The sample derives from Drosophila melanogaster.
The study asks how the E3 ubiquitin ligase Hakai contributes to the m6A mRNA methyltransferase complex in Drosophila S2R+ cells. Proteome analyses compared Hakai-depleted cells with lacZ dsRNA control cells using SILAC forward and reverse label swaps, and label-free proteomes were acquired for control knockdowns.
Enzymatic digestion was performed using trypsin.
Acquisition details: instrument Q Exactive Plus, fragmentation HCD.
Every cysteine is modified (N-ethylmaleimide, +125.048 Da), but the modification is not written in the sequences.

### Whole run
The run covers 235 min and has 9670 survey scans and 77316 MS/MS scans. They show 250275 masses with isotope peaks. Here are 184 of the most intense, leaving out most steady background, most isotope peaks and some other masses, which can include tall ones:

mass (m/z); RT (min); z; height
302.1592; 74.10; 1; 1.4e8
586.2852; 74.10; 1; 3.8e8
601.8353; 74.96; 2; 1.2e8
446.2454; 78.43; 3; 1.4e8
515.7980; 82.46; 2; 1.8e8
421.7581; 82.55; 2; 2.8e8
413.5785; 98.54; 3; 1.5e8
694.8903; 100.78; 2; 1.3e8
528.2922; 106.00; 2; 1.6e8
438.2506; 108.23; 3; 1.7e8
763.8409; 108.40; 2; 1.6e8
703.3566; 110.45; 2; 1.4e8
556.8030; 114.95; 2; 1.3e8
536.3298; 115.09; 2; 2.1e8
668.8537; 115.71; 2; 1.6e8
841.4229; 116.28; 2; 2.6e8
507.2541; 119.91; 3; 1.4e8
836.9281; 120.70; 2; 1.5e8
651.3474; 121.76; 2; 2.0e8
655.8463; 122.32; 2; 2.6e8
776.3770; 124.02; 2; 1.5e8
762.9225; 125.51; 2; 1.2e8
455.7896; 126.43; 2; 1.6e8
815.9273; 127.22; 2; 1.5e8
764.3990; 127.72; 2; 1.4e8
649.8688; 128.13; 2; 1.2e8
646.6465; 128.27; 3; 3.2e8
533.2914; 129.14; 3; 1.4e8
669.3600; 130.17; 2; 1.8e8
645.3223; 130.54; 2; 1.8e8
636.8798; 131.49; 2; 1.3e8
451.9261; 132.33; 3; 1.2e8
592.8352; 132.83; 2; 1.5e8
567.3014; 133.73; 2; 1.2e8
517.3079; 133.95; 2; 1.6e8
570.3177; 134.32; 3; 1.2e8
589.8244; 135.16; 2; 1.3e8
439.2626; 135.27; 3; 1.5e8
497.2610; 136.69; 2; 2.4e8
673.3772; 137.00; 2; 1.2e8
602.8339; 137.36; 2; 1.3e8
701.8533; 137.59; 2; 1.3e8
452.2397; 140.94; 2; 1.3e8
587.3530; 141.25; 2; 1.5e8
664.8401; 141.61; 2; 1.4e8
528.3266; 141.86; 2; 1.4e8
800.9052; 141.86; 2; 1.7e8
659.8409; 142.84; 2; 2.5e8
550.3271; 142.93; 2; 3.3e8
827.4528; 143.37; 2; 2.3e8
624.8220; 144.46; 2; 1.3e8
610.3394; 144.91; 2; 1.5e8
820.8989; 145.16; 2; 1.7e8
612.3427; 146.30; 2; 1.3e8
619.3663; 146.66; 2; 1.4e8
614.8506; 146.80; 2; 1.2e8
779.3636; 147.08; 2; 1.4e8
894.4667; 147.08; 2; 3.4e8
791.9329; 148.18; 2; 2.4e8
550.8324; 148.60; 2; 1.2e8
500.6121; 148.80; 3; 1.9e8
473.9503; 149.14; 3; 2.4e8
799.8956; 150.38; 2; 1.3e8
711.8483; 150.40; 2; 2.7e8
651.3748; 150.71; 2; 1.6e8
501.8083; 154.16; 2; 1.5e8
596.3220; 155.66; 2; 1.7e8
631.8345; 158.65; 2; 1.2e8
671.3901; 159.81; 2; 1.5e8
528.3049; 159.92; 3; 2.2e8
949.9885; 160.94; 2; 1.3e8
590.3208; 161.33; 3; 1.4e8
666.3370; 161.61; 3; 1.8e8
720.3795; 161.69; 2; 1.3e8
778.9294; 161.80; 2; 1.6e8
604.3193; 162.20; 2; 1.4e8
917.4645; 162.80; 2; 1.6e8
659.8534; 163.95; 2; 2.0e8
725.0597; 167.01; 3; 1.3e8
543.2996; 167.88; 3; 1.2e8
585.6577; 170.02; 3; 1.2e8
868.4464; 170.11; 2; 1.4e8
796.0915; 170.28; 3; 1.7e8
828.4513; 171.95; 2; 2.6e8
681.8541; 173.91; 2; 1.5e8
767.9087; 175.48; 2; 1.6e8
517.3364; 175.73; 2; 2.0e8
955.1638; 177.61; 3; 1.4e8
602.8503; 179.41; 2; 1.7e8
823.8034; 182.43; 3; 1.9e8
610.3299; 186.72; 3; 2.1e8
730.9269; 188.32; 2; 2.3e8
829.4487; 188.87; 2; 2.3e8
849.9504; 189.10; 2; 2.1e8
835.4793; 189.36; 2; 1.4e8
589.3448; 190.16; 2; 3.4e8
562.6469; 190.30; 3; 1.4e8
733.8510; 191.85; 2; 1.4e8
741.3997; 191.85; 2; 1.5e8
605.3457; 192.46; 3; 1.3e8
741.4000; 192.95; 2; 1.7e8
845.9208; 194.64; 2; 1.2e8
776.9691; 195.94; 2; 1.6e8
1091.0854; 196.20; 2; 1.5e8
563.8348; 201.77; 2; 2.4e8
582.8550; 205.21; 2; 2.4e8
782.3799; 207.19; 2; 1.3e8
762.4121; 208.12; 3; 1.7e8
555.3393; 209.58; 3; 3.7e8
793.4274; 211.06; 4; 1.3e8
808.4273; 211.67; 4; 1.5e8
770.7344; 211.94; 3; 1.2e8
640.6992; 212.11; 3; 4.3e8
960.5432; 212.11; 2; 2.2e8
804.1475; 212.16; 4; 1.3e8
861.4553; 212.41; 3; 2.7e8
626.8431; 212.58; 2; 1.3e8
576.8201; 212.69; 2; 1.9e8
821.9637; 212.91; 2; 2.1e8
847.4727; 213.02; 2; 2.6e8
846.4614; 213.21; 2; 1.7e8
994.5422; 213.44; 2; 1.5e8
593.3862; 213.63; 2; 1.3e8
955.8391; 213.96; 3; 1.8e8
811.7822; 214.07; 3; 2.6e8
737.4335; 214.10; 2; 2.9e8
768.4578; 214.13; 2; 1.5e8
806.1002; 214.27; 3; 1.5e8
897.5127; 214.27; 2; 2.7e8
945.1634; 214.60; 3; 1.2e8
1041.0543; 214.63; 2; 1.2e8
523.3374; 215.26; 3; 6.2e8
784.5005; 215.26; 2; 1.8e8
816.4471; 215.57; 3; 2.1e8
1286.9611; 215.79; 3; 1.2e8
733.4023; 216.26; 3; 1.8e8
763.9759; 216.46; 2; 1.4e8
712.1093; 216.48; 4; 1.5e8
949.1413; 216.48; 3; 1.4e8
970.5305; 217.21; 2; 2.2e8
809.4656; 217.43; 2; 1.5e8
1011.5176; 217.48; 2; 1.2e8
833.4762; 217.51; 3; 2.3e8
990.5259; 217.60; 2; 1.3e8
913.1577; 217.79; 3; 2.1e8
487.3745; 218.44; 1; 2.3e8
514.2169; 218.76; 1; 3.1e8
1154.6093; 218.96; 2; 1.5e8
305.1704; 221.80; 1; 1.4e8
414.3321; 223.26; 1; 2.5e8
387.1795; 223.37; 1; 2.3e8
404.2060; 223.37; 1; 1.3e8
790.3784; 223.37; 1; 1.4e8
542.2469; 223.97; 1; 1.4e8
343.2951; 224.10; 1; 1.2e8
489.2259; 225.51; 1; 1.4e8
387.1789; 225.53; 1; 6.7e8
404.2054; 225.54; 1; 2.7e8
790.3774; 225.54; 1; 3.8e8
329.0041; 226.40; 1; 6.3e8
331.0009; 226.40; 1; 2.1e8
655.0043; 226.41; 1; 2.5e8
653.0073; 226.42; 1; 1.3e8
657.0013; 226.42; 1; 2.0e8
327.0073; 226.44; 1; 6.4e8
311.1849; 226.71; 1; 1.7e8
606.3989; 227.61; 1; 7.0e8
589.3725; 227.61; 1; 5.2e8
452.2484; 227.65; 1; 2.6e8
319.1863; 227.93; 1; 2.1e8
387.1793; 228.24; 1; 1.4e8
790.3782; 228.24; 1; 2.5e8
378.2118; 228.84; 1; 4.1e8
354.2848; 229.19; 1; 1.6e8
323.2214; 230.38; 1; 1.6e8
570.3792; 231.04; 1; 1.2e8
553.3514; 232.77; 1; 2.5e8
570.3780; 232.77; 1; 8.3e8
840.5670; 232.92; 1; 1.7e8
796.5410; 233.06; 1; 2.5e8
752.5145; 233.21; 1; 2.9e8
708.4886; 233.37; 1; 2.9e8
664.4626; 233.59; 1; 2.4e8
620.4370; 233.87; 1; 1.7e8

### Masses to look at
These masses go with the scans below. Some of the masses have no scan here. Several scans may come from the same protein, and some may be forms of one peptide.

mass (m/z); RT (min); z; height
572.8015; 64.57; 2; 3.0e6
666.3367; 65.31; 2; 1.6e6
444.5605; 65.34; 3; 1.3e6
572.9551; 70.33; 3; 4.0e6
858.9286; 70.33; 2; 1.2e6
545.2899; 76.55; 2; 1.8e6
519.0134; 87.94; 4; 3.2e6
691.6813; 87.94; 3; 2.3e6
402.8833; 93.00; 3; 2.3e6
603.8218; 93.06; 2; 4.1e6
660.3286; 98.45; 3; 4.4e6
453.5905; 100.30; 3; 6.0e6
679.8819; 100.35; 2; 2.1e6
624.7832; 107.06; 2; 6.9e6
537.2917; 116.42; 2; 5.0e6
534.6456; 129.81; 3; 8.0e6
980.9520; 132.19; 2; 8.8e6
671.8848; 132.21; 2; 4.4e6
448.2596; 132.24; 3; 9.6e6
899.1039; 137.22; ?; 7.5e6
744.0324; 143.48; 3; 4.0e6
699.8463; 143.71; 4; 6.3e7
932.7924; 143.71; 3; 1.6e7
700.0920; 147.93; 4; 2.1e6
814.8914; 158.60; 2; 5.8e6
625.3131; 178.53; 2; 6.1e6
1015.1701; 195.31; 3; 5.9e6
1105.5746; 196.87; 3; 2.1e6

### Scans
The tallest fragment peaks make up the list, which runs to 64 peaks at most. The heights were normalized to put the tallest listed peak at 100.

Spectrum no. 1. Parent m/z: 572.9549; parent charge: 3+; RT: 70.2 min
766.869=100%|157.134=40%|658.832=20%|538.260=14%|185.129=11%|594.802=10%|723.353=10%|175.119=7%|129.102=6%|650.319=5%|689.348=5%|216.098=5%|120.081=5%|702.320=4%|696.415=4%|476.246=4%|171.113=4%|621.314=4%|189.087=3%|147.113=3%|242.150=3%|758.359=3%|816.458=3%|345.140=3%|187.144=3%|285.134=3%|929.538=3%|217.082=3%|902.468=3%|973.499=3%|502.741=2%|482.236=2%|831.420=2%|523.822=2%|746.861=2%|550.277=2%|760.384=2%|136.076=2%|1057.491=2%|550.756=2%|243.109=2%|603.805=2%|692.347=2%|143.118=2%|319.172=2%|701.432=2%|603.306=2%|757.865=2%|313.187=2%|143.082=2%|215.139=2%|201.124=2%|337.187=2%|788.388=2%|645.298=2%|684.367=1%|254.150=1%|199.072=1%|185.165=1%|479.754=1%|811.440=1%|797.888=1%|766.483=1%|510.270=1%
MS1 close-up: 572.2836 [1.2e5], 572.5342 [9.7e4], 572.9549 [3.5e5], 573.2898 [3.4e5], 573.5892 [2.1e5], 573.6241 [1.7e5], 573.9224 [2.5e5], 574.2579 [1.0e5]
Sequence: AISEQIAQERDTAER
Posterior probability: 99%
Next best: none in contention
Matched peaks: 175.119 [y1], 476.246 [y4], 502.741 [y8²⁺], 538.260 [y9²⁺], 594.802 [y10²⁺], 658.832 [y11²⁺], 723.353 [y12²⁺], 766.869 [y13²⁺], 185.129 [b2], 621.314 [b11²⁺], 650.319 [y11-NH3²⁺], 757.865 [y13-H2O²⁺], 758.359 [y13-NH3²⁺], 254.150 [b3-H2O], 157.134 [a2], 189.087 [int. SE-CO], 199.072 [int. SE-H2O], 201.124 [int. IS], 217.082 [int. SE], 242.150 [int. QI], 313.187 [int. QIA], 345.140 [int. SEQ]
Apparently also in the isolation window: GGHTSASSFGQGYYGSR (3+), giving 319.172 [y3], 482.236 [y4], 645.298 [y5], 702.320 [y6]

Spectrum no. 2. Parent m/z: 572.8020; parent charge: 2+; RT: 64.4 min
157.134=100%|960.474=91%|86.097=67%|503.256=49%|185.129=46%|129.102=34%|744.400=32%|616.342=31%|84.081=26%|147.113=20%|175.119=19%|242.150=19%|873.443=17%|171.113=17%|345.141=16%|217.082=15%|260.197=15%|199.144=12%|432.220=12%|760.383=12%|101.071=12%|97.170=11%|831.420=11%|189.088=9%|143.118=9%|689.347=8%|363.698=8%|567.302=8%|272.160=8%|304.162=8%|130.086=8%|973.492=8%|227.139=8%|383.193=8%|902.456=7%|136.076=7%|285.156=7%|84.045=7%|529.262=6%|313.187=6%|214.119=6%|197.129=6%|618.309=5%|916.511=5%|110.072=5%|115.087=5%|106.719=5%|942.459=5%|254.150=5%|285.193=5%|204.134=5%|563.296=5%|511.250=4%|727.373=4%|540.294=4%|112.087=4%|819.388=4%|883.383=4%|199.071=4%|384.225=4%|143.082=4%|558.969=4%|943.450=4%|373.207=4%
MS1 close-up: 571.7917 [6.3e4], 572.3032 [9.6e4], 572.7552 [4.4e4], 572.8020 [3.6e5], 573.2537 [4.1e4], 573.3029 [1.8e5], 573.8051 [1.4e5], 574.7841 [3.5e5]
Sequence: AISEQIAQER
Posterior probability: 99%
Next best: none in contention
Matched peaks: 175.119 [y1], 304.162 [y2], 432.220 [y3], 503.256 [y4], 616.342 [y5], 744.400 [y6], 873.443 [y7], 960.474 [y8], 185.129 [b2], 272.160 [b3], 529.262 [b5], 727.373 [y6-NH3], 363.698 [y6-H2O²⁺], 942.459 [y8-H2O], 943.450 [y8-NH3], 254.150 [b3-H2O], 383.193 [b4-H2O], 511.250 [b5-H2O], 157.134 [a2], 189.088 [int. SE-CO], 199.071 [int. SE-H2O], 217.082 [int. SE], 345.141 [int. SEQ], 84.045 [imm(E-H2O)], 86.097 [imm(L/I)], 101.071 [imm(Q)], 112.087 [imm(R-NH3)]
Apparently also in the isolation window: VAAAAAADAEVGK (2+), giving 147.113 [y1], 171.113 [b2], 204.134 [y2], 242.150 [b3], 313.187 [b4], 384.225 [b5], 618.309 [y6], 689.347 [y7], 760.383 [y8], 831.420 [y9], 902.456 [y10], 973.492 [y11]

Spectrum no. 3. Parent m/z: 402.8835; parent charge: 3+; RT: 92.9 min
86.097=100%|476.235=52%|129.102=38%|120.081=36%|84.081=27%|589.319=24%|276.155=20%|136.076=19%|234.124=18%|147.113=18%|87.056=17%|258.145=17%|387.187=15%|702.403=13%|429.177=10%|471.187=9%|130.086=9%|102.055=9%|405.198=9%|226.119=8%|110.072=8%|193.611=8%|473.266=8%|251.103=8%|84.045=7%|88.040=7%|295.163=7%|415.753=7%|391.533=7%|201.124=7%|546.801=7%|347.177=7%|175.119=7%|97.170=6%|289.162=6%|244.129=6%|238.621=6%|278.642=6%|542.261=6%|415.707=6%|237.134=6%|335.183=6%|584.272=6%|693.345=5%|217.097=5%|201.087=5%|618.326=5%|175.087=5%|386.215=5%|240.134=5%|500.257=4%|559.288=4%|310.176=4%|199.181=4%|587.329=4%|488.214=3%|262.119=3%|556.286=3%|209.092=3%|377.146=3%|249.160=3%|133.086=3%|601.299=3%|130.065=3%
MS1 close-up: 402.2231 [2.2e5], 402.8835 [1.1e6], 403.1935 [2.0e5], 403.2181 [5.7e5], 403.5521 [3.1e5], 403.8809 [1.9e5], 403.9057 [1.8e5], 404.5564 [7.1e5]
Sequence: NFDKILAEEK
Posterior probability: 99%
Next best: none in contention
Matched peaks: 147.113 [y1], 276.155 [y2], 405.198 [y3], 476.235 [y4], 238.621 [y4²⁺], 589.319 [y5], 295.163 [y5²⁺], 702.403 [y6], 415.753 [y7²⁺], 473.266 [y8²⁺], 546.801 [y9²⁺], 262.119 [b2], 377.146 [b3], 618.326 [b5], 129.102 [y1-H2O], 130.086 [y1-NH3], 258.145 [y2-H2O], 387.187 [y3-H2O], 488.214 [b4-NH3], 601.299 [b5-NH3], 87.056 [a1], 234.124 [a2], 201.087 [int. AE], 244.129 [int. DK], 84.045 [imm(E-H2O)], 84.081 [imm(K-NH3)], 86.097 [imm(L/I)], 88.040 [imm(D)], 102.055 [imm(E)], 120.081 [imm(F)]

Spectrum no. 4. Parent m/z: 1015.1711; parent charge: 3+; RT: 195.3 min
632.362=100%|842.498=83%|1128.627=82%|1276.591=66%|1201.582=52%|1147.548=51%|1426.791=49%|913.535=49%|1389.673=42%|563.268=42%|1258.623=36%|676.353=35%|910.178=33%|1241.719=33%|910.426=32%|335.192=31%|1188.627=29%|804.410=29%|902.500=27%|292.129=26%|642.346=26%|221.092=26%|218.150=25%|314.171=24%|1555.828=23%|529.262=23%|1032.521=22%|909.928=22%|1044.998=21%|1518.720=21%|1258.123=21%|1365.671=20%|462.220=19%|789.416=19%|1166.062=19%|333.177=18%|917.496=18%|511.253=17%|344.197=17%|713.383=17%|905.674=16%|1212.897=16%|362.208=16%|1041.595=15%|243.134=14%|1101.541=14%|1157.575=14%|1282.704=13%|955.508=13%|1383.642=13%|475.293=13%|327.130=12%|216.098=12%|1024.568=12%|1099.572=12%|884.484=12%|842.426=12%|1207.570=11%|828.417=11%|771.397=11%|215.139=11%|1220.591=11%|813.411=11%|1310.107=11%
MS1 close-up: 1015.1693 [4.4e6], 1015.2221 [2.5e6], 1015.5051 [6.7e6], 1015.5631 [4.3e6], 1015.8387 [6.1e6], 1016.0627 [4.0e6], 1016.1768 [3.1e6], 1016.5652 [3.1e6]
Sequence: ALESQLAELKAQNEELEDDLQLTEDAK
Posterior probability: 99%
Next best: none in contention
Matched peaks: 218.150 [y2], 333.177 [y3], 462.220 [y4], 563.268 [y5], 676.353 [y6], 804.410 [y7], 917.496 [y8], 1032.521 [y9], 1147.548 [y10], 1276.591 [y11], 1389.673 [y12], 1518.720 [y13], 1044.998 [y18²⁺], 1101.541 [y19²⁺], 1166.062 [y20²⁺], 1201.582 [y21²⁺], 1258.123 [y22²⁺], 1365.671 [y24²⁺], 314.171 [b3], 529.262 [b5], 642.346 [b6], 713.383 [b7], 842.426 [b8], 955.508 [b9], 1282.704 [b12], 511.253 [b5-H2O], 215.139 [int. LT], 216.098 [int. SQ], 243.134 [int. LE], 1258.623 [y22²⁺ iso1]

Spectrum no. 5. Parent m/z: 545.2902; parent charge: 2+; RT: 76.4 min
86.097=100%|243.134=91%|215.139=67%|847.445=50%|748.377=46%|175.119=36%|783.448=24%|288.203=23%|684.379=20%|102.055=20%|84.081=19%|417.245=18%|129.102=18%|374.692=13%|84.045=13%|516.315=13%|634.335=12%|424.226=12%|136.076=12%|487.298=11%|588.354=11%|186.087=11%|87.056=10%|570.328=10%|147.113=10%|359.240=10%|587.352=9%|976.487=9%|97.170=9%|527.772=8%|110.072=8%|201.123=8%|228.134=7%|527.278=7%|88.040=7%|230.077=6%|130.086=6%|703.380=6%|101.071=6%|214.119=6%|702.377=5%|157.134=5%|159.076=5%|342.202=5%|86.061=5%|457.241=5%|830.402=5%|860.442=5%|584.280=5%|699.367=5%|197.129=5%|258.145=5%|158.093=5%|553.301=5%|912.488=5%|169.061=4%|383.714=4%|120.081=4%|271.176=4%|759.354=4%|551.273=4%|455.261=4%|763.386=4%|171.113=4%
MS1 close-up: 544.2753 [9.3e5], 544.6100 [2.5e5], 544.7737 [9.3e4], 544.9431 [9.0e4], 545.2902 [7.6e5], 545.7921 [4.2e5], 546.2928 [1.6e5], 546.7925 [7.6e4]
Sequence: LEVNM[Oxidation]QALR
Posterior probability: 99%
Next best: none in contention
Matched peaks: 175.119 [y1], 288.203 [y2], 359.240 [y3], 487.298 [y4], 634.335 [y5], 748.377 [y6], 374.692 [y6²⁺], 847.445 [y7], 424.226 [y7²⁺], 976.487 [y8], 243.134 [b2], 342.202 [b3], 158.093 [y1-NH3], 271.176 [y2-NH3], 684.379 [y6-CH4SO], 783.448 [y7-CH4SO], 912.488 [y8-CH4SO], 215.139 [a2], 214.119 [int. VN], 84.045 [imm(E-H2O)], 86.097 [imm(L/I)], 87.056 [imm(N)], 101.071 [imm(Q)], 102.055 [imm(E)]
Apparently also in the isolation window: KAEQLENDDAVEIR (3+), giving 417.245 [y3], 457.241 [b4], 516.315 [y4], 570.328 [b5], 587.352 [y5], 699.367 [b6], 702.377 [y6]

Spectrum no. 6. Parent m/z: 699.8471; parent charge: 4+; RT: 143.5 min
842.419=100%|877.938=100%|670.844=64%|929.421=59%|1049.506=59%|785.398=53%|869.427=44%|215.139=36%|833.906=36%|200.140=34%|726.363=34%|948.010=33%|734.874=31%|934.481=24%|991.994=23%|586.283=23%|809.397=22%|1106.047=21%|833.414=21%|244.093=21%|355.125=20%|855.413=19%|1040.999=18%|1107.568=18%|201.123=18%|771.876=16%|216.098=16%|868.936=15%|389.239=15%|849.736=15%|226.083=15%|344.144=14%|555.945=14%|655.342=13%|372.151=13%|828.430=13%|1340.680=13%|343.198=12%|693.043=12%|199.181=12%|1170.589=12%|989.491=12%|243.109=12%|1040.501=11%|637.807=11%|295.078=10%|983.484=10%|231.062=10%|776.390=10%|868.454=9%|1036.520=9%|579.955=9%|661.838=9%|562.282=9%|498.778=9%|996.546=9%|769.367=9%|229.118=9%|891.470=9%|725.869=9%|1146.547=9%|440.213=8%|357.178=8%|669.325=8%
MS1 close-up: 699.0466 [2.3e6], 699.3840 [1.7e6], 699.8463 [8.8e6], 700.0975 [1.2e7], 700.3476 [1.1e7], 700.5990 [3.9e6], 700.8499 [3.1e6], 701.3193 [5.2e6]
Sequence: TLQNELDDLANTQGTADKNVHELEK
Posterior probability: 99%
Next best: none in contention
Matched peaks: 389.239 [y3], 655.342 [y5], 868.454 [y7], 996.546 [y8], 498.778 [y8²⁺], 1340.680 [y12], 670.844 [y12²⁺], 734.874 [y13²⁺], 785.398 [y14²⁺], 842.419 [y15²⁺], 877.938 [y16²⁺], 934.481 [y17²⁺], 991.994 [y18²⁺], 1049.506 [y19²⁺], 1106.047 [y20²⁺], 215.139 [b2], 343.198 [b3], 586.283 [b5], 929.421 [b8], 661.838 [y12-H2O²⁺], 725.869 [y13-H2O²⁺], 726.363 [y13-NH3²⁺], 776.390 [y14-H2O²⁺], 833.414 [y15-H2O²⁺], 833.906 [y15-NH3²⁺], 868.936 [y16-H2O²⁺], 869.427 [y16-NH3²⁺], 983.484 [y18-NH3²⁺], 1040.501 [y19-H2O²⁺], 1040.999 [y19-NH3²⁺], 440.213 [b4-NH3], 201.123 [int. LD-CO], 216.098 [int. NT], 226.083 [int. NE-H2O], 229.118 [int. LD], 231.062 [int. DD], 243.109 [int. QN], 244.093 [int. NE], 344.144 [int. LDD], 357.178 [int. NEL], 372.151 [int. QNE]

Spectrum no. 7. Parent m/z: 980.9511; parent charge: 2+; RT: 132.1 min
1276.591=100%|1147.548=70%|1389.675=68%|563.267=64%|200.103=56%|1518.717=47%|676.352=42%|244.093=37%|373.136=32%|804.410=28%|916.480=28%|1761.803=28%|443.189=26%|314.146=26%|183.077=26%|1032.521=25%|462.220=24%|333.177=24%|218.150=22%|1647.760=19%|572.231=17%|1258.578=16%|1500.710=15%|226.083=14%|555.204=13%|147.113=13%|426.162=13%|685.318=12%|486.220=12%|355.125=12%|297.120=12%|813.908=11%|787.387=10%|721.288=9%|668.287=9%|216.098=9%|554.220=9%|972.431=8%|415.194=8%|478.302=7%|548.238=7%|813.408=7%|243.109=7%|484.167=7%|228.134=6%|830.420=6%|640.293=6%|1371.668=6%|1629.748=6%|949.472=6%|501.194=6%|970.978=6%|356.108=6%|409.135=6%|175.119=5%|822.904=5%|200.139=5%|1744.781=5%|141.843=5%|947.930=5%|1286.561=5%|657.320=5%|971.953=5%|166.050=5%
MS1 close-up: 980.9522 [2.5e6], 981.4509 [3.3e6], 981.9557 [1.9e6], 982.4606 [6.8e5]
Against scan 4, this peptide measures about 1082.60 Da lighter. Recurring here: scan 4's y5, y6, y7, y9, y10, y11, y12 and y13. Shifted by that mass: that scan's b12 to 200.103 (b2 here).
Sequence: AQNEELEDDLQLTEDAK
Posterior probability: 99%
Next best: none in contention
Matched peaks: 147.113 [y1], 218.150 [y2], 333.177 [y3], 462.220 [y4], 563.267 [y5], 676.352 [y6], 804.410 [y7], 1032.521 [y9], 1147.548 [y10], 1276.591 [y11], 1389.675 [y12], 1518.717 [y13], 1647.760 [y14], 1761.803 [y15], 200.103 [b2], 314.146 [b3], 443.189 [b4], 572.231 [b5], 685.318 [b6], 200.139 [y2-H2O], 787.387 [y7-NH3], 1258.578 [y11-H2O], 1371.668 [y12-H2O], 1500.710 [y13-H2O], 1629.748 [y14-H2O], 1744.781 [y15-NH3], 183.077 [b2-NH3], 297.120 [b3-NH3], 426.162 [b4-NH3], 554.220 [b5-H2O], 555.204 [b5-NH3], 668.287 [b6-NH3], 415.194 [a4], 657.320 [a6], 971.953 [prec-H2O²⁺], 972.431 [prec-NH3²⁺], 216.098 [int. NE-CO], 226.083 [int. NE-H2O], 243.109 [int. QN], 244.093 [int. NE], 355.125 [int. NEE-H2O], 373.136 [int. NEE], 486.220 [int. NEEL], 501.194 [int. QNEE]

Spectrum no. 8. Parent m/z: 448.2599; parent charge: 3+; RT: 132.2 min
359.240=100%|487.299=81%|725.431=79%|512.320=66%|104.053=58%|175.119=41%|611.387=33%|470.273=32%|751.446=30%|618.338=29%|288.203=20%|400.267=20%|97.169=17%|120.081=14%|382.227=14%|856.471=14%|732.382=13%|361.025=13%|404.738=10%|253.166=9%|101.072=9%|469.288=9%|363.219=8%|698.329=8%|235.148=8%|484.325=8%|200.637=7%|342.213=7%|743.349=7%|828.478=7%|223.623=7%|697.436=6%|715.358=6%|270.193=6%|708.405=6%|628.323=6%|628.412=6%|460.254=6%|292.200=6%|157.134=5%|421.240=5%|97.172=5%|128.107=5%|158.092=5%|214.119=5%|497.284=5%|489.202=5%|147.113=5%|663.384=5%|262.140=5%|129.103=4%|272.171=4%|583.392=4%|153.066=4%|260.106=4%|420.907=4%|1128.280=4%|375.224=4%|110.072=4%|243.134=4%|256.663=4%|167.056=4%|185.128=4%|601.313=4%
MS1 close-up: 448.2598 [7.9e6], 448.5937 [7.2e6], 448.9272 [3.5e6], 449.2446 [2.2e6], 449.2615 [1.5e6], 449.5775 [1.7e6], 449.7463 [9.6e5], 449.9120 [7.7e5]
Against scan 5, this peptide measures about 253.19 Da heavier. The peaks in common include that scan's y1, y2, y3 and y4.
Sequence: LRLEVNMQALR
Posterior probability: 99%
Next best: none in contention
Matched peaks: 175.119 [y1], 288.203 [y2], 359.240 [y3], 487.299 [y4], 618.338 [y5], 732.382 [y6], 270.193 [b2], 512.320 [b4], 256.663 [b4²⁺], 611.387 [b5], 725.431 [b6], 363.219 [b6²⁺], 856.471 [b7], 158.092 [y1-NH3], 342.213 [y3-NH3], 469.288 [y4-H2O], 470.273 [y4-NH3], 601.313 [y5-NH3], 715.358 [y6-NH3], 253.166 [b2-NH3], 708.405 [b6-NH3], 484.325 [a4], 583.392 [a5], 697.436 [a6], 828.478 [a7], 157.134 [int. AL-CO], 185.128 [int. AL], 214.119 [int. VN], 243.134 [int. LE], 260.106 [int. MQ], 101.072 [imm(Q)], 104.053 [imm(M)]

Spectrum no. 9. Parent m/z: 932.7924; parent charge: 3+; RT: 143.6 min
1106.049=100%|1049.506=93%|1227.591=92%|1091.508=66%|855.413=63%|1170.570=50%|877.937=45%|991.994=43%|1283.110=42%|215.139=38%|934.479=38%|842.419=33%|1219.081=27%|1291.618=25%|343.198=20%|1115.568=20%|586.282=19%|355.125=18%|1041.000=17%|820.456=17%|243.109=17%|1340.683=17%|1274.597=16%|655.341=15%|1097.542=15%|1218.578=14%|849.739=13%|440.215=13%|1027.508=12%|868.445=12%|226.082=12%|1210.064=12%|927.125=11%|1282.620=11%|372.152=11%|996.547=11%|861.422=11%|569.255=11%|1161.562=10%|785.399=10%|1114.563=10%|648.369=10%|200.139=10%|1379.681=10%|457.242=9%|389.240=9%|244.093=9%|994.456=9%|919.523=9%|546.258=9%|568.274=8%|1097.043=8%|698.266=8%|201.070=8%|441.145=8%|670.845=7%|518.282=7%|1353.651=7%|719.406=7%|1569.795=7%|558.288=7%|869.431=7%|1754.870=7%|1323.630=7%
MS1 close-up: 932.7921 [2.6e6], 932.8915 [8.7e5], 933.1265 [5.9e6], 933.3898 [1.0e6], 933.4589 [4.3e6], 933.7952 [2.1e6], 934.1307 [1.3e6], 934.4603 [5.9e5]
Same neutral mass as scan 6, in a different charge state and at about the same time. Recurring here: scan 6's y12²⁺, y14²⁺, y15²⁺, y16²⁺, y17²⁺, y18²⁺, y19²⁺ and y20²⁺.
Sequence: TLQNELDDLANTQGTADKNVHELEK
Posterior probability: 99%
Next best: none in contention
Matched peaks: 389.240 [y3], 518.282 [y4], 655.341 [y5], 868.445 [y7], 996.547 [y8], 1340.683 [y12], 670.845 [y12²⁺], 1569.795 [y14], 785.399 [y14²⁺], 842.419 [y15²⁺], 1754.870 [y16], 877.937 [y16²⁺], 934.479 [y17²⁺], 991.994 [y18²⁺], 1049.506 [y19²⁺], 1106.049 [y20²⁺], 1170.570 [y21²⁺], 1291.618 [y23²⁺], 861.422 [y23³⁺], 215.139 [b2], 343.198 [b3], 457.242 [b4], 586.282 [b5], 1227.591 [b11], 869.431 [y16-NH3²⁺], 1041.000 [y19-NH3²⁺], 1097.043 [y20-H2O²⁺], 1097.542 [y20-NH3²⁺], 1161.562 [y21-H2O²⁺], 1218.578 [y22-H2O²⁺], 1219.081 [y22-NH3²⁺], 1282.620 [y23-H2O²⁺], 1283.110 [y23-NH3²⁺], 440.215 [b4-NH3], 568.274 [b5-H2O], 569.255 [b5-NH3], 558.288 [a5], 927.125 [prec-NH3³⁺], 226.082 [int. NE-H2O], 243.109 [int. QN], 244.093 [int. NE], 372.152 [int. QNE]

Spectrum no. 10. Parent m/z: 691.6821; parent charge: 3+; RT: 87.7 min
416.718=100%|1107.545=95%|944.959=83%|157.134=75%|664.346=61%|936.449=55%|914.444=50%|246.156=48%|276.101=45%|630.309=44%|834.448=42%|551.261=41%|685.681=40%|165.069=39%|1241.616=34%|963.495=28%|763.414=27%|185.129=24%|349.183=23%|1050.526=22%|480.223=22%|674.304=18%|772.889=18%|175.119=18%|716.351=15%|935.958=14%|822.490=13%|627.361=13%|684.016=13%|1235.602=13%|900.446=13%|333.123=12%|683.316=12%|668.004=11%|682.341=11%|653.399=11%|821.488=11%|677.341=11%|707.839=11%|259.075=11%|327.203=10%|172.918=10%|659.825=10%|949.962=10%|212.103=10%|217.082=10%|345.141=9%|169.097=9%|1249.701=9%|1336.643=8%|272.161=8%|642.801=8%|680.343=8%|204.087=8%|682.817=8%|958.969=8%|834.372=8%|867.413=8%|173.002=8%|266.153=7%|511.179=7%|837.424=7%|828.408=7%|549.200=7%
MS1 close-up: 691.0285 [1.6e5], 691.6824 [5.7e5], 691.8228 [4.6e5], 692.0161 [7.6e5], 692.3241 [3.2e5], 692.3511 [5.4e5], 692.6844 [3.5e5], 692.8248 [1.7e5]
Against scan 1, the neutral mass is about 356.18 Da heavier. The peaks in common include that scan's b2 and y1. Moved by the same mass, divided by the ion's charge: that scan's y9²⁺ to 716.351 (y12²⁺ here), y10²⁺ to 772.889 (y13²⁺ here), y13²⁺ to 944.959 (y16²⁺ here).
Sequence: AISEQIAQERDTAEREAR
Posterior probability: 90%
Next best: none in contention
Matched peaks: 175.119 [y1], 246.156 [y2], 266.153 [y4²⁺], 416.718 [y7²⁺], 716.351 [y12²⁺], 772.889 [y13²⁺], 944.959 [y16²⁺], 630.309 [y16³⁺], 668.004 [y17³⁺], 185.129 [b2], 272.161 [b3], 1241.616 [b11], 914.444 [b16²⁺], 949.962 [b17²⁺], 707.839 [y12-NH3²⁺], 828.408 [y14-NH3²⁺], 935.958 [y16-H2O²⁺], 936.449 [y16-NH3²⁺], 157.134 [a2], 685.681 [prec-H2O³⁺], 217.082 [int. SE], 345.141 [int. SEQ]
Apparently also in the isolation window: M[Oxidation]QGSEAVLAMSSR (2+), giving 276.101 [b2], 333.123 [b3], 349.183 [y3], 480.223 [y4], 549.200 [b5], 551.261 [y5], 664.346 [y6], 763.414 [y7], 834.448 [y8], 963.495 [y9], 1050.526 [y10], 1107.545 [y11], 1235.602 [y12]

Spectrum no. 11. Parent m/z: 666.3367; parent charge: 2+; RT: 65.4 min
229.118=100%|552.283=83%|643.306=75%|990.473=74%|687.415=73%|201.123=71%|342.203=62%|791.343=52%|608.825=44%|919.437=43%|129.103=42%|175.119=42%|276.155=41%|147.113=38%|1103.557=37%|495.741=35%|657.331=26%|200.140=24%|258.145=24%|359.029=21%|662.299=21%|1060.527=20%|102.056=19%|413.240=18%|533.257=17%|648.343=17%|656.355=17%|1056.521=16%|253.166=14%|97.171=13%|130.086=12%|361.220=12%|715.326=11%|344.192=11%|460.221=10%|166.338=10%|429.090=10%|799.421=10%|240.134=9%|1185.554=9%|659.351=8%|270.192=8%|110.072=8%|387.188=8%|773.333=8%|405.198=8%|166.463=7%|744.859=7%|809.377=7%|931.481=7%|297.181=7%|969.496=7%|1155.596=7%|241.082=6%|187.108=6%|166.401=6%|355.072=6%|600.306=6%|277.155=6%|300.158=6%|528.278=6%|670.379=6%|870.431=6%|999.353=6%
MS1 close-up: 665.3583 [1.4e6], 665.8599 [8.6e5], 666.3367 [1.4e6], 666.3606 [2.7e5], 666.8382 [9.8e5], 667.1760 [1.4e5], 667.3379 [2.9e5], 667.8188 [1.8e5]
Sequence: DLLAKEEGAEEK
Posterior probability: 99%
Next best: none in contention
Matched peaks: 147.113 [y1], 276.155 [y2], 405.198 [y3], 533.257 [y5], 662.299 [y6], 791.343 [y7], 919.437 [y8], 460.221 [y8²⁺], 990.473 [y9], 495.741 [y9²⁺], 1103.557 [y10], 552.283 [y10²⁺], 608.825 [y11²⁺], 229.118 [b2], 342.203 [b3], 413.240 [b4], 670.379 [b6], 799.421 [b7], 1056.521 [b10], 1185.554 [b11], 129.103 [y1-H2O], 130.086 [y1-NH3], 258.145 [y2-H2O], 387.188 [y3-H2O], 773.333 [y7-H2O], 600.306 [y11-NH3²⁺], 201.123 [a2], 657.331 [prec-H2O²⁺], 200.140 [int. AK], 102.056 [imm(E)]
Apparently also in the isolation window: LREEDGAVVSVR (2+), giving 175.119 [y1], 270.192 [b2], 361.220 [y3], 528.278 [b4], 643.306 [b5], 687.415 [y7], 870.431 [b8], 931.481 [y9], 969.496 [b9], 1060.527 [y10], 1155.596 [b11]

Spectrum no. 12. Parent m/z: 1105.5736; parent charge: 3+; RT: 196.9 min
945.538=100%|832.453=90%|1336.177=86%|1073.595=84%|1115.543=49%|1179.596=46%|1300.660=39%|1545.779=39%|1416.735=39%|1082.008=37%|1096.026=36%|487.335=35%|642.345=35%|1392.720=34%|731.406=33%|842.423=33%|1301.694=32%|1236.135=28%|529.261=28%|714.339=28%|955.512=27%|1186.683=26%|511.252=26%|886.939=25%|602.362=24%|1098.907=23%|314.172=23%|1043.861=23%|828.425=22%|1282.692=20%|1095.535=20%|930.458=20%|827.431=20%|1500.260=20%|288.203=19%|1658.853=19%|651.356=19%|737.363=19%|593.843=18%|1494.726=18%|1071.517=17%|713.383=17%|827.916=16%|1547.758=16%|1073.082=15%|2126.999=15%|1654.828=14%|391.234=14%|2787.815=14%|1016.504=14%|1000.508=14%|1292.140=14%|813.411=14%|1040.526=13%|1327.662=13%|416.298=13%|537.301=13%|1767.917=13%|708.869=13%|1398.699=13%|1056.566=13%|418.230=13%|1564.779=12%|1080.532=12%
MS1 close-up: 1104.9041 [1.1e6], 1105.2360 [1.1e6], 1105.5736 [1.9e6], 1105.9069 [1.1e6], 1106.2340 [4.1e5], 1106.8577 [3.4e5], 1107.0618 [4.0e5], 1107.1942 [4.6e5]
Sequence: ALESQLAELKAQNEELEDDLQLTEDAKLR as its M+2 isotope
Posterior probability: 90%
Next best: none in contention
Matched peaks: 288.203 [y2], 416.298 [y3], 487.335 [y4], 602.362 [y5], 731.406 [y6], 832.453 [y7], 945.538 [y8], 1073.595 [y9], 537.301 [y9²⁺], 1186.683 [y10], 593.843 [y10²⁺], 1301.694 [y11], 651.356 [y11²⁺], 1416.735 [y12], 708.869 [y12²⁺], 1545.779 [y13], 1658.853 [y14], 1115.543 [y19²⁺], 1179.596 [y20²⁺], 1236.135 [y21²⁺], 1300.660 [y22²⁺], 1336.177 [y23²⁺], 1392.720 [y24²⁺], 1500.260 [y26²⁺], 1000.508 [y26³⁺], 1564.779 [y27²⁺], 314.172 [b3], 529.261 [b5], 642.345 [b6], 713.383 [b7], 842.423 [b8], 955.512 [b9], 1282.692 [b12], 1654.828 [b15], 827.916 [b15²⁺], 1767.917 [b16], 2126.999 [b19], 1056.566 [y9-NH3], 1071.517 [y18-NH3²⁺], 1292.140 [y22-NH3²⁺], 1327.662 [y23-NH3²⁺], 511.252 [b5-H2O], 828.425 [b15²⁺ iso1]

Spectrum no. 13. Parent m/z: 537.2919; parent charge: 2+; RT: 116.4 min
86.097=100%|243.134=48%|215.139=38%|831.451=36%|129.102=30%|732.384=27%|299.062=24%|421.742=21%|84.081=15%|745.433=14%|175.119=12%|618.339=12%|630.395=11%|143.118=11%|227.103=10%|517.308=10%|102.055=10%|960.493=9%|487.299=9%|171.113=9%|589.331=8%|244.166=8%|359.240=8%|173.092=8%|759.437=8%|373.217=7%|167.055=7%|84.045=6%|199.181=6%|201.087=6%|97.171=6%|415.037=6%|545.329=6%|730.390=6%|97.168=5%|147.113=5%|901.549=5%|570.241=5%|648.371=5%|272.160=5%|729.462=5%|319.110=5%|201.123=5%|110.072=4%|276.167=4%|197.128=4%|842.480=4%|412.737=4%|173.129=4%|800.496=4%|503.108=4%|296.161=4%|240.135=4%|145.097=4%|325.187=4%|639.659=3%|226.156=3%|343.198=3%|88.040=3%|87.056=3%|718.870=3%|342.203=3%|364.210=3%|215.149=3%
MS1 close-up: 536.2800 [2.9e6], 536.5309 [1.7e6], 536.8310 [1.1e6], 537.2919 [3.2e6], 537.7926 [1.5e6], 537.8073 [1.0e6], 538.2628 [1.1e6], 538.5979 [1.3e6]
Compared with scan 5, this peptide measures about 16.00 Da lighter. The peaks in common include that scan's b2, b3, y1, y3 and y4. Shifted by that mass: scan 5's y5 to 618.339, y6 to 732.384, y7 to 831.451, y8 to 960.493.
Sequence: LEVNMQALR
Posterior probability: 99%
Next best: none in contention
Matched peaks: 175.119 [y1], 359.240 [y3], 487.299 [y4], 618.339 [y5], 732.384 [y6], 831.451 [y7], 960.493 [y8], 243.134 [b2], 342.203 [b3], 215.139 [a2], 84.045 [imm(E-H2O)], 86.097 [imm(L/I)], 87.056 [imm(N)], 102.055 [imm(E)]
Apparently also in the isolation window: VATAVLSIAAR (2+), giving 171.113 [b2], 272.160 [b3], 343.198 [b4], 517.308 [y5], 630.395 [y6], 729.462 [y7], 800.496 [y8], 901.549 [y9]

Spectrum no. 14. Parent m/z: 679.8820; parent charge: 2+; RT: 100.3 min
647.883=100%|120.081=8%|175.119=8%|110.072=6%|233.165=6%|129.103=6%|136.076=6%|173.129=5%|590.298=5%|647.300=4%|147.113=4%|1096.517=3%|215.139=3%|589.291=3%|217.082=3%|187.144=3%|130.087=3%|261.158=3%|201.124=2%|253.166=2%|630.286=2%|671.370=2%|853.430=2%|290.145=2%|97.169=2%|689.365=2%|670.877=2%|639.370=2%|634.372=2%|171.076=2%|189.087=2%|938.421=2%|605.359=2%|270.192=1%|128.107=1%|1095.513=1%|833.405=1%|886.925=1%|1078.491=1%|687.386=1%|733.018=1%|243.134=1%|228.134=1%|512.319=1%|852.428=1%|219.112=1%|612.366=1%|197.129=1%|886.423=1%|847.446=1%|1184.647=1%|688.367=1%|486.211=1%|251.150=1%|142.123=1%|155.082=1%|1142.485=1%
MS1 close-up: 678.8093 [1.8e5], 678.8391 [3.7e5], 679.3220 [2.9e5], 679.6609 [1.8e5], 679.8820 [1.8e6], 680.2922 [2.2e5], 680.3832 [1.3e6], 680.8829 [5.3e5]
Compared with scan 8, the neutral mass is about 15.99 Da heavier. Recurring here: that scan's b2, b4 and y1.
Sequence: LRLEVNM[Oxidation]QALR
Posterior probability: 90%
Next best: none in contention
Matched peaks: 175.119 [y1], 847.446 [y7], 270.192 [b2], 512.319 [b4], 1184.647 [b10], 253.166 [b2-NH3], 647.883 [prec-CH4SO²⁺], 670.877 [prec-H2O²⁺], 671.370 [prec-NH3²⁺]

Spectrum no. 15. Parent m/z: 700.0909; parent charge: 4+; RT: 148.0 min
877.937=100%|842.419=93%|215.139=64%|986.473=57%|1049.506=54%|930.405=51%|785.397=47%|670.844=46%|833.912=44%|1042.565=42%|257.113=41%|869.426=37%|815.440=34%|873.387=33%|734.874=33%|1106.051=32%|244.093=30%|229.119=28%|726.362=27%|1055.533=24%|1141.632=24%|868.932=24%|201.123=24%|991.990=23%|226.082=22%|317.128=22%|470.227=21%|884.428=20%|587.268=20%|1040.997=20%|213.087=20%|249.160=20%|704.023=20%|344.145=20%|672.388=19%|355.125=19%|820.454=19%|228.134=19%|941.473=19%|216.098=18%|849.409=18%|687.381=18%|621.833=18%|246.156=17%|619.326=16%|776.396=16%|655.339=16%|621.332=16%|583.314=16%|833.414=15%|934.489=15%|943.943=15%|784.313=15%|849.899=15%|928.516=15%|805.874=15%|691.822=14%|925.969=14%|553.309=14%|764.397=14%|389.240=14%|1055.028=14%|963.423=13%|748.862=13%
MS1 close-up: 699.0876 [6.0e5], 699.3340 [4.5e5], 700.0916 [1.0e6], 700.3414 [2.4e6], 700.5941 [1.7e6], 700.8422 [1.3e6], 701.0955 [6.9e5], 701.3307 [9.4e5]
Relative to scan 6, this peptide measures about 0.98 Da heavier. Shared peaks include that scan's y12²⁺, y13²⁺, y14²⁺, y15²⁺, y16²⁺, y18²⁺, y19²⁺ and y20²⁺. Shifted by that mass: that scan's b5 to 587.268, b8 to 930.405.
Sequence: TLQ[Deamidated]NELDDLANTQGTADKNVHELEK
Posterior probability: 55%
Next best: TLQN[Deamidated]ELDDLANTQGTADKNVHELEK (confidence 40%)
Matched peaks for the leading candidate: 389.240 [y3], 655.339 [y5], 670.844 [y12²⁺], 734.874 [y13²⁺], 785.397 [y14²⁺], 842.419 [y15²⁺], 877.937 [y16²⁺], 991.990 [y18²⁺], 1049.506 [y19²⁺], 1106.051 [y20²⁺], 215.139 [b2], 587.268 [b5], 930.405 [b8], 884.428 [b24³⁺], 726.362 [y13-NH3²⁺], 776.396 [y14-H2O²⁺], 833.414 [y15-H2O²⁺], 833.912 [y15-NH3²⁺], 868.932 [y16-H2O²⁺], 869.426 [y16-NH3²⁺], 925.969 [y17-NH3²⁺], 1040.997 [y19-NH3²⁺], 201.123 [int. LD-CO], 216.098 [int. NT], 229.119 [int. LD], 244.093 [int. Q[Deamidated]N], 344.145 [int. LDD]

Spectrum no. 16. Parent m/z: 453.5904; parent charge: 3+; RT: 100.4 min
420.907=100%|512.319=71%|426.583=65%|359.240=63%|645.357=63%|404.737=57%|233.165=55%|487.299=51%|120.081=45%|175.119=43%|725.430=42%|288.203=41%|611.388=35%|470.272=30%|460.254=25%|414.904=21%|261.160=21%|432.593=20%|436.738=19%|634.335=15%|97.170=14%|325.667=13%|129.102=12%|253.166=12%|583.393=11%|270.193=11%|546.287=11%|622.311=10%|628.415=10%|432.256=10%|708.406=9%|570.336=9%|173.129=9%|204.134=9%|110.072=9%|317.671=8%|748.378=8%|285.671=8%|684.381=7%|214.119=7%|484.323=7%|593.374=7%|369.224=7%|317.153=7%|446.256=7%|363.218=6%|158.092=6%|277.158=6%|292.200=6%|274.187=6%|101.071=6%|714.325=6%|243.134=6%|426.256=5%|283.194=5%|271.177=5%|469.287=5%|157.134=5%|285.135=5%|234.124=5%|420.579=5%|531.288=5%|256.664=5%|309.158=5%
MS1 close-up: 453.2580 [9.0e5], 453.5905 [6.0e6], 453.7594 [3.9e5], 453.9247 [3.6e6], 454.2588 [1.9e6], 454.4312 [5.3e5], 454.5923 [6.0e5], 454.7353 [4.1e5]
Same neutral mass as scan 14, at another charge and at about the same time. Shared peaks include that scan's b2, b4 and y1.
Sequence: LRLEVNM[Oxidation]QALR
Posterior probability: 99%
Next best: none in contention
Matched peaks: 175.119 [y1], 288.203 [y2], 359.240 [y3], 487.299 [y4], 634.335 [y5], 317.671 [y5²⁺], 748.378 [y6], 270.193 [b2], 512.319 [b4], 256.664 [b4²⁺], 611.388 [b5], 725.430 [b6], 363.218 [b6²⁺], 436.738 [b7²⁺], 158.092 [y1-NH3], 271.177 [y2-NH3], 469.287 [y4-H2O], 470.272 [y4-NH3], 570.336 [y5-CH4SO], 285.671 [y5-CH4SO²⁺], 309.158 [y5-NH3²⁺], 684.381 [y6-CH4SO], 253.166 [b2-NH3], 593.374 [b5-H2O], 708.406 [b6-NH3], 484.323 [a4], 583.393 [a5], 432.256 [prec-CH4SO³⁺], 214.119 [int. VN], 243.134 [int. LE], 101.071 [imm(Q)]

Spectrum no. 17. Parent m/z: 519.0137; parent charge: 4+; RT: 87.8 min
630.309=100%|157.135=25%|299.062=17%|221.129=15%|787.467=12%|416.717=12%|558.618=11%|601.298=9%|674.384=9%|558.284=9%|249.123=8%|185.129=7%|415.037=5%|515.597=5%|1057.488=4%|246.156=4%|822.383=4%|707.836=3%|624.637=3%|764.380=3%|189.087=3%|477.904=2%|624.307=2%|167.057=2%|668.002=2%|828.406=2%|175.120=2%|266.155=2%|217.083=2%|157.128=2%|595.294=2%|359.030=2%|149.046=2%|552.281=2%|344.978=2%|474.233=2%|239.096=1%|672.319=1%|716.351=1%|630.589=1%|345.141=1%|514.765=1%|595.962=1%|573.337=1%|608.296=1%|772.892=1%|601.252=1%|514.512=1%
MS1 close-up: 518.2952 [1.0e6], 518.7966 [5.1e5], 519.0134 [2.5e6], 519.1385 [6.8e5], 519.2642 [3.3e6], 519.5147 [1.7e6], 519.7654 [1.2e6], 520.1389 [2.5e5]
Same neutral mass as scan 10, at another charge and at about the same time. Shared peaks include that scan's y1, y2, y4²⁺, y7²⁺, y12²⁺, y13²⁺, y16³⁺ and y17³⁺.
Sequence: AISEQIAQERDTAEREAR
Posterior probability: 99%
Next best: none in contention
Matched peaks: 175.120 [y1], 246.156 [y2], 266.155 [y4²⁺], 416.717 [y7²⁺], 474.233 [y8²⁺], 552.281 [y9²⁺], 716.351 [y12²⁺], 477.904 [y12³⁺], 772.892 [y13²⁺], 515.597 [y13³⁺], 558.284 [y14³⁺], 601.298 [y15³⁺], 630.309 [y16³⁺], 668.002 [y17³⁺], 185.129 [b2], 672.319 [y11-NH3²⁺], 707.836 [y12-NH3²⁺], 764.380 [y13-NH3²⁺], 828.406 [y14-NH3²⁺], 157.135 [a2], 514.512 [prec-H2O⁴⁺], 189.087 [int. SE-CO], 217.083 [int. SE], 345.141 [int. SEQ], 514.765 [prec-H2O⁴⁺ iso1], 558.618 [y14³⁺ iso1]

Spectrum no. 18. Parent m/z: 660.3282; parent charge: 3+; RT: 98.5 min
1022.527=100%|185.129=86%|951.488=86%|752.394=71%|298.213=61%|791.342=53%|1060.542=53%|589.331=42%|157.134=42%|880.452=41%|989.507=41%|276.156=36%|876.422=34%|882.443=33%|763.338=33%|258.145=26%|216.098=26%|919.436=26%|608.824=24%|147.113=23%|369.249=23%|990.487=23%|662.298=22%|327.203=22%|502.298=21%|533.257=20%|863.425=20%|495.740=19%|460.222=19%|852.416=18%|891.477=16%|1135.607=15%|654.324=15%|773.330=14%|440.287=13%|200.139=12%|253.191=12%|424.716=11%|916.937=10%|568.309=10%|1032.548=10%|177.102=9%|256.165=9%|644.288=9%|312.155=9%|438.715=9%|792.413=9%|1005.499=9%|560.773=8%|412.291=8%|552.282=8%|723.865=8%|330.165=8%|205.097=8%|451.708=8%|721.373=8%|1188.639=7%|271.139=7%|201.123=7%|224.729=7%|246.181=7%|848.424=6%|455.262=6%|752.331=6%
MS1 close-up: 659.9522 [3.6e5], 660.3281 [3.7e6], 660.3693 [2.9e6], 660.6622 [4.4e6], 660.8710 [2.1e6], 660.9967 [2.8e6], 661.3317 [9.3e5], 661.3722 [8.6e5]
Against scan 11, this peptide measures about 647.30 Da heavier. Shared peaks include scan 11's y5, y6, y7, y8, y8²⁺, y9²⁺, y10²⁺ and y11²⁺. Shifted by that mass: that scan's b2 to 876.422 (b7 here), b3 to 989.507 (b8 here), b4 to 1060.542 (b9 here).
Sequence: SQFERDLLAKEEGAEEK
Posterior probability: 99%
Next best: none in contention
Matched peaks: 147.113 [y1], 276.156 [y2], 533.257 [y5], 662.298 [y6], 791.342 [y7], 919.436 [y8], 460.222 [y8²⁺], 495.740 [y9²⁺], 552.282 [y10²⁺], 608.824 [y11²⁺], 882.443 [y15²⁺], 216.098 [b2], 763.338 [b6], 876.422 [b7], 438.715 [b7²⁺], 989.507 [b8], 1060.542 [b9], 1188.639 [b10], 723.865 [b12²⁺], 852.416 [b15²⁺], 916.937 [b16²⁺], 258.145 [y2-H2O], 644.288 [y6-H2O], 773.330 [y7-H2O], 451.708 [y8-NH3²⁺], 848.424 [a7], 1032.548 [a9], 654.324 [prec-H2O³⁺], 200.139 [int. AK]
Apparently also in the isolation window: ALIAAQYSGAQVK (2+), giving 185.129 [b2], 246.181 [y2], 298.213 [b3], 369.249 [b4], 440.287 [b5], 502.298 [y5], 589.331 [y6], 752.394 [y7], 880.452 [y8], 951.488 [y9], 1022.527 [y10], 1135.607 [y11]

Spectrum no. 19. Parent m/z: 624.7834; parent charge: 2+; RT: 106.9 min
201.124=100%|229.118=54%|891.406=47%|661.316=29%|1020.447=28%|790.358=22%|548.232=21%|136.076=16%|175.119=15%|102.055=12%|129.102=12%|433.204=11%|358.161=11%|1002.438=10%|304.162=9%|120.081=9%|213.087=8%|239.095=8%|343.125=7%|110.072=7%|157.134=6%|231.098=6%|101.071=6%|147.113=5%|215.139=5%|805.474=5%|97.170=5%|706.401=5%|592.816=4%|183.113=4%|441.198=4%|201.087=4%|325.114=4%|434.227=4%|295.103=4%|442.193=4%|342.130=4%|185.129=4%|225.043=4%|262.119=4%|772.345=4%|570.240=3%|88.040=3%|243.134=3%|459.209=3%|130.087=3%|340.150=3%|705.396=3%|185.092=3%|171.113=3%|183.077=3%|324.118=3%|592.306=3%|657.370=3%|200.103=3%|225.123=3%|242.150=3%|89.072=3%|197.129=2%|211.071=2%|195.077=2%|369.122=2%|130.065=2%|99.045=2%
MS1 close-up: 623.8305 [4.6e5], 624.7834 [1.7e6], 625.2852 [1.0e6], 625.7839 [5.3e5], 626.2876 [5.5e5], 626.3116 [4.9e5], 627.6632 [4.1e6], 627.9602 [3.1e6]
Sequence: DLETELDEER
Posterior probability: 99%
Next best: none in contention
Matched peaks: 175.119 [y1], 304.162 [y2], 433.204 [y3], 548.232 [y4], 661.316 [y5], 790.358 [y6], 891.406 [y7], 1020.447 [y8], 229.118 [b2], 358.161 [b3], 459.209 [b4], 772.345 [y6-H2O], 1002.438 [y8-H2O], 340.150 [b3-H2O], 441.198 [b4-H2O], 570.240 [b5-H2O], 88.040 [a1], 201.124 [a2], 213.087 [int. ET-H2O], 215.139 [int. LE-CO], 225.123 [int. LE-H2O], 231.098 [int. ET], 243.134 [int. LE], 102.055 [imm(E)]

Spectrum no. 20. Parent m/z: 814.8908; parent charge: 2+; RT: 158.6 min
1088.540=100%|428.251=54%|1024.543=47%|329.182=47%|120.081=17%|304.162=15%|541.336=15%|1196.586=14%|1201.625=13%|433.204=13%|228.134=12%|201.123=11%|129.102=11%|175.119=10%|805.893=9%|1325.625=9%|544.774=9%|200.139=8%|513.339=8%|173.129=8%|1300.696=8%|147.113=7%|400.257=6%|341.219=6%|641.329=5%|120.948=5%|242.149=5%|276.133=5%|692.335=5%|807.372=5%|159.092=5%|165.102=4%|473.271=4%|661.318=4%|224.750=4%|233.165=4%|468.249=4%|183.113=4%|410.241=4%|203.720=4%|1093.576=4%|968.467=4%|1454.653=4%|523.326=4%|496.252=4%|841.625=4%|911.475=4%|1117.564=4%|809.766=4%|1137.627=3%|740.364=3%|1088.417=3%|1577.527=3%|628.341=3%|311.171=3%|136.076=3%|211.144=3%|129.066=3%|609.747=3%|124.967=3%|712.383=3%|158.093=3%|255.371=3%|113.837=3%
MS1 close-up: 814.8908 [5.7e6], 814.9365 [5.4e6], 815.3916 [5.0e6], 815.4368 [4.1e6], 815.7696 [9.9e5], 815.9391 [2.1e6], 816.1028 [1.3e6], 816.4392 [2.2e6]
Relative to scan 19, the neutral mass is about 380.21 Da heavier. The peaks in common include scan 19's y1, y2, y3 and y5.
Sequence: [Gln->pyro-Glu]-QLRDLETELDEER
Posterior probability: 65%
Next best: none in contention
Matched peaks: 175.119 [y1], 304.162 [y2], 433.204 [y3], 661.318 [y5], 496.252 [b4], 968.467 [b8], 1196.586 [b10], 1325.625 [b11], 1454.653 [b12], 158.093 [y1-NH3], 805.893 [prec-H2O²⁺]
Apparently also in the isolation window: SLQVIPLADEM[Oxidation]LQR (2+), giving 201.123 [b2], 329.182 [b3], 428.251 [b4], 541.336 [b5], 807.372 [y6], 1088.540 [y9], 1201.625 [y10], 1300.696 [y11]

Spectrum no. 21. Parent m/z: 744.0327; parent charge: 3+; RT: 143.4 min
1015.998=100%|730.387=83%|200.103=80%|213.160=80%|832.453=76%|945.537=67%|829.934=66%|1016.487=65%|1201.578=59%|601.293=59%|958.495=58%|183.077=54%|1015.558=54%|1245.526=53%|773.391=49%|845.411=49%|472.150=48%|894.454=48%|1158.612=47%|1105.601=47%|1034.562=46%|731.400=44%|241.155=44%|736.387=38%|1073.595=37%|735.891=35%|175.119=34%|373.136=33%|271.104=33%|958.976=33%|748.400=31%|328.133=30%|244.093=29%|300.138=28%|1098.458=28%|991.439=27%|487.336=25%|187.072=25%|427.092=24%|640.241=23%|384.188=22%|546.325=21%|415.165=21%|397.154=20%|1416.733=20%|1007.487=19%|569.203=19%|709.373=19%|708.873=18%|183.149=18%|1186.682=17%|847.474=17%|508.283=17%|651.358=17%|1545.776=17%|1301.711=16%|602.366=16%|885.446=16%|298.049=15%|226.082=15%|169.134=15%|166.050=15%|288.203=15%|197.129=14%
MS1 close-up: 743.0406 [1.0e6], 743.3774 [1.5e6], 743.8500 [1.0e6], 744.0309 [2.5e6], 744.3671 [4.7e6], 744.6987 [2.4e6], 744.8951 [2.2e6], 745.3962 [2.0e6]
Relative to scan 7, this peptide measures about 269.19 Da heavier. The peaks in common include that scan's b2. Moved by the same mass: that scan's y2 to 487.336 (y4 here), y3 to 602.366 (y5 here), y4 to 731.400 (y6 here), y5 to 832.453 (y7 here), y6 to 945.537 (y8 here).
Sequence: AQNEELEDDLQLTEDAKLR
Posterior probability: 99%
Next best: none in contention
Matched peaks: 175.119 [y1], 288.203 [y2], 487.336 [y4], 602.366 [y5], 731.400 [y6], 832.453 [y7], 945.537 [y8], 1073.595 [y9], 1186.682 [y10], 1301.711 [y11], 651.358 [y11²⁺], 1416.733 [y12], 708.873 [y12²⁺], 1545.776 [y13], 773.391 [y13²⁺], 829.934 [y14²⁺], 894.454 [y15²⁺], 958.976 [y16²⁺], 1015.998 [y17²⁺], 200.103 [b2], 885.446 [y15-H2O²⁺], 1007.487 [y17-NH3²⁺], 183.077 [b2-NH3], 373.136 [int. NEE], 709.373 [y12²⁺ iso1]

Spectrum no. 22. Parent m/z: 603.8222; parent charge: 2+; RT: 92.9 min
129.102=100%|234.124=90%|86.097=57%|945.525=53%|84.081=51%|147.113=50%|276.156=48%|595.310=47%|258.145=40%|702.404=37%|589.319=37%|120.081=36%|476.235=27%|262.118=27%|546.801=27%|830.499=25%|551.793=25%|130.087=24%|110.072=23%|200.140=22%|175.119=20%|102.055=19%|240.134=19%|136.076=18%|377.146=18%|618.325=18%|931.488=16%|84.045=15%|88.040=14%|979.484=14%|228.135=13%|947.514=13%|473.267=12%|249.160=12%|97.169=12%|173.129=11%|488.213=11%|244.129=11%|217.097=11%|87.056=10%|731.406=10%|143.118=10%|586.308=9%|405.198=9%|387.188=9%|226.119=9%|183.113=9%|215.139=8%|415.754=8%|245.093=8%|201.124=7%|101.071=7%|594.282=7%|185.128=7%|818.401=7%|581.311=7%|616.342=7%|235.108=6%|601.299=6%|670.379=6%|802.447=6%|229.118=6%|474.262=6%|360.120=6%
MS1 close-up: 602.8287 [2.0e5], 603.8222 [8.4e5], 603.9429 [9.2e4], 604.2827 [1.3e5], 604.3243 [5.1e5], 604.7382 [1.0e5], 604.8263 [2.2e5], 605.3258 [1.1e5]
Same neutral mass as scan 3, in a different charge state and at about the same time. Recurring here: scan 3's y2, y3, y4, y5, y6, y7²⁺, y8²⁺ and y9²⁺.
Sequence: NFDKILAEEK
Posterior probability: 99%
Next best: none in contention
Matched peaks: 147.113 [y1], 276.156 [y2], 405.198 [y3], 476.235 [y4], 589.319 [y5], 702.404 [y6], 830.499 [y7], 415.754 [y7²⁺], 945.525 [y8], 473.267 [y8²⁺], 546.801 [y9²⁺], 262.118 [b2], 377.146 [b3], 618.325 [b5], 731.406 [b6], 802.447 [b7], 931.488 [b8], 129.102 [y1-H2O], 130.087 [y1-NH3], 258.145 [y2-H2O], 387.188 [y3-H2O], 245.093 [b2-NH3], 360.120 [b3-NH3], 488.213 [b4-NH3], 601.299 [b5-NH3], 87.056 [a1], 234.124 [a2], 595.310 [prec-NH3²⁺], 185.128 [int. LA], 244.129 [int. DK], 84.045 [imm(E-H2O)], 84.081 [imm(K-NH3)], 86.097 [imm(L/I)], 88.040 [imm(D)], 102.055 [imm(E)], 120.081 [imm(F)]

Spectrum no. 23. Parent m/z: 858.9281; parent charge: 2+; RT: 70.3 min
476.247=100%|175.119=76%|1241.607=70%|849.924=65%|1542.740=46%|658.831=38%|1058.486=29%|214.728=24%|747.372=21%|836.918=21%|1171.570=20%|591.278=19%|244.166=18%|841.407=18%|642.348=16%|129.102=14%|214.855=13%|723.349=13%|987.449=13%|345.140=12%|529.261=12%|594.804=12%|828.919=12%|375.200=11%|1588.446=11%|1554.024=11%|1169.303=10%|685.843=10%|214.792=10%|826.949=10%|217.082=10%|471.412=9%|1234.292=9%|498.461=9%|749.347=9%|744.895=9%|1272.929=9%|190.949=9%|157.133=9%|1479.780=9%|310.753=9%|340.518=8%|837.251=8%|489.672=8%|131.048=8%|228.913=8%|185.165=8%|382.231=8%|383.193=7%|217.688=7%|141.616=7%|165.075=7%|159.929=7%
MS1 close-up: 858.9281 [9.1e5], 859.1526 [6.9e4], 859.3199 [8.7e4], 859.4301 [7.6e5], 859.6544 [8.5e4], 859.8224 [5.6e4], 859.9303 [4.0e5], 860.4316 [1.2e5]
Same neutral mass as scan 1, at another charge and at about the same time. Shared peaks include that scan's y1, y4, y10²⁺, y11²⁺ and y12²⁺.
Sequence: AISEQIAQERDTAER
Posterior probability: 99%
Next best: none in contention
Matched peaks: 175.119 [y1], 375.200 [y3], 476.247 [y4], 591.278 [y5], 747.372 [y6], 594.804 [y10²⁺], 658.831 [y11²⁺], 723.349 [y12²⁺], 529.261 [b5], 642.348 [b6], 1241.607 [b11], 1542.740 [b14], 987.449 [y8-NH3], 1058.486 [y9-NH3], 1171.570 [y10-NH3], 383.193 [b4-H2O], 157.133 [a2], 244.166 [a3], 849.924 [prec-H2O²⁺], 217.082 [int. SE], 345.140 [int. SEQ]

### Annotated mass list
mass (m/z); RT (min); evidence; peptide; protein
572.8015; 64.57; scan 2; AISEQIAQER; zip
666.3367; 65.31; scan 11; DLLAKEEGAEEK; zip
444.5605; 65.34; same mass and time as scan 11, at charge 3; DLLAKEEGAEEK; zip
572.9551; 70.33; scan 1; AISEQIAQERDTAER; zip
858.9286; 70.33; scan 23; AISEQIAQERDTAER; zip
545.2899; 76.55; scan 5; LEVNM[Oxidation]QALR; zip
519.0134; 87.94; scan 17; AISEQIAQERDTAEREAR; zip
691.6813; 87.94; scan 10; AISEQIAQERDTAEREAR; zip
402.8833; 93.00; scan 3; NFDKILAEEK; zip
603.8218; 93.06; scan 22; NFDKILAEEK; zip
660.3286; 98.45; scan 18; SQFERDLLAKEEGAEEK; zip
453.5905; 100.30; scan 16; LRLEVNM[Oxidation]QALR; zip
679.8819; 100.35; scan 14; LRLEVNM[Oxidation]QALR; zip
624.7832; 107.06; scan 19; DLETELDEER; zip
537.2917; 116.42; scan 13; LEVNMQALR; zip
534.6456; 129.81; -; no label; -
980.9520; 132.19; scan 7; AQNEELEDDLQLTEDAK; zip
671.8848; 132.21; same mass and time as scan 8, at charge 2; LRLEVNMQALR; zip
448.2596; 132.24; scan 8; LRLEVNMQALR; zip
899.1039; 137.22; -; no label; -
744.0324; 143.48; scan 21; AQNEELEDDLQLTEDAKLR; zip
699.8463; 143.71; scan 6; TLQNELDDLANTQGTADKNVHELEK; zip
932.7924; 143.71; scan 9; TLQNELDDLANTQGTADKNVHELEK; zip
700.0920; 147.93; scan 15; TLQ[Deamidated]NELDDLANTQGTADKNVHELEK (site uncertain); zip
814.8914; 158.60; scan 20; [Gln->pyro-Glu]-QLRDLETELDEER (uncertain); zip, if the peptide is right
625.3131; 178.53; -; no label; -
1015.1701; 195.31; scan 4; ALESQLAELKAQNEELEDDLQLTEDAK; zip
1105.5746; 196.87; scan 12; ALESQLAELKAQNEELEDDLQLTEDAKLR as its M+2 isotope; zip

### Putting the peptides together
- Scans 1, 2, 3, 4, 5, 6, 7, 8, 9, 10, 11, 12, 13, 14, 15, 16, 17, 18, 19, 21, 22 and 23: 14 peptides of Myosin heavy chain, non-muscle (zip, Q99323). These scans cover residues 1536-1563, 1592-1616, 1620-1674 and 1684-1693 of its 2057 residues. Scan 20 may belong here too.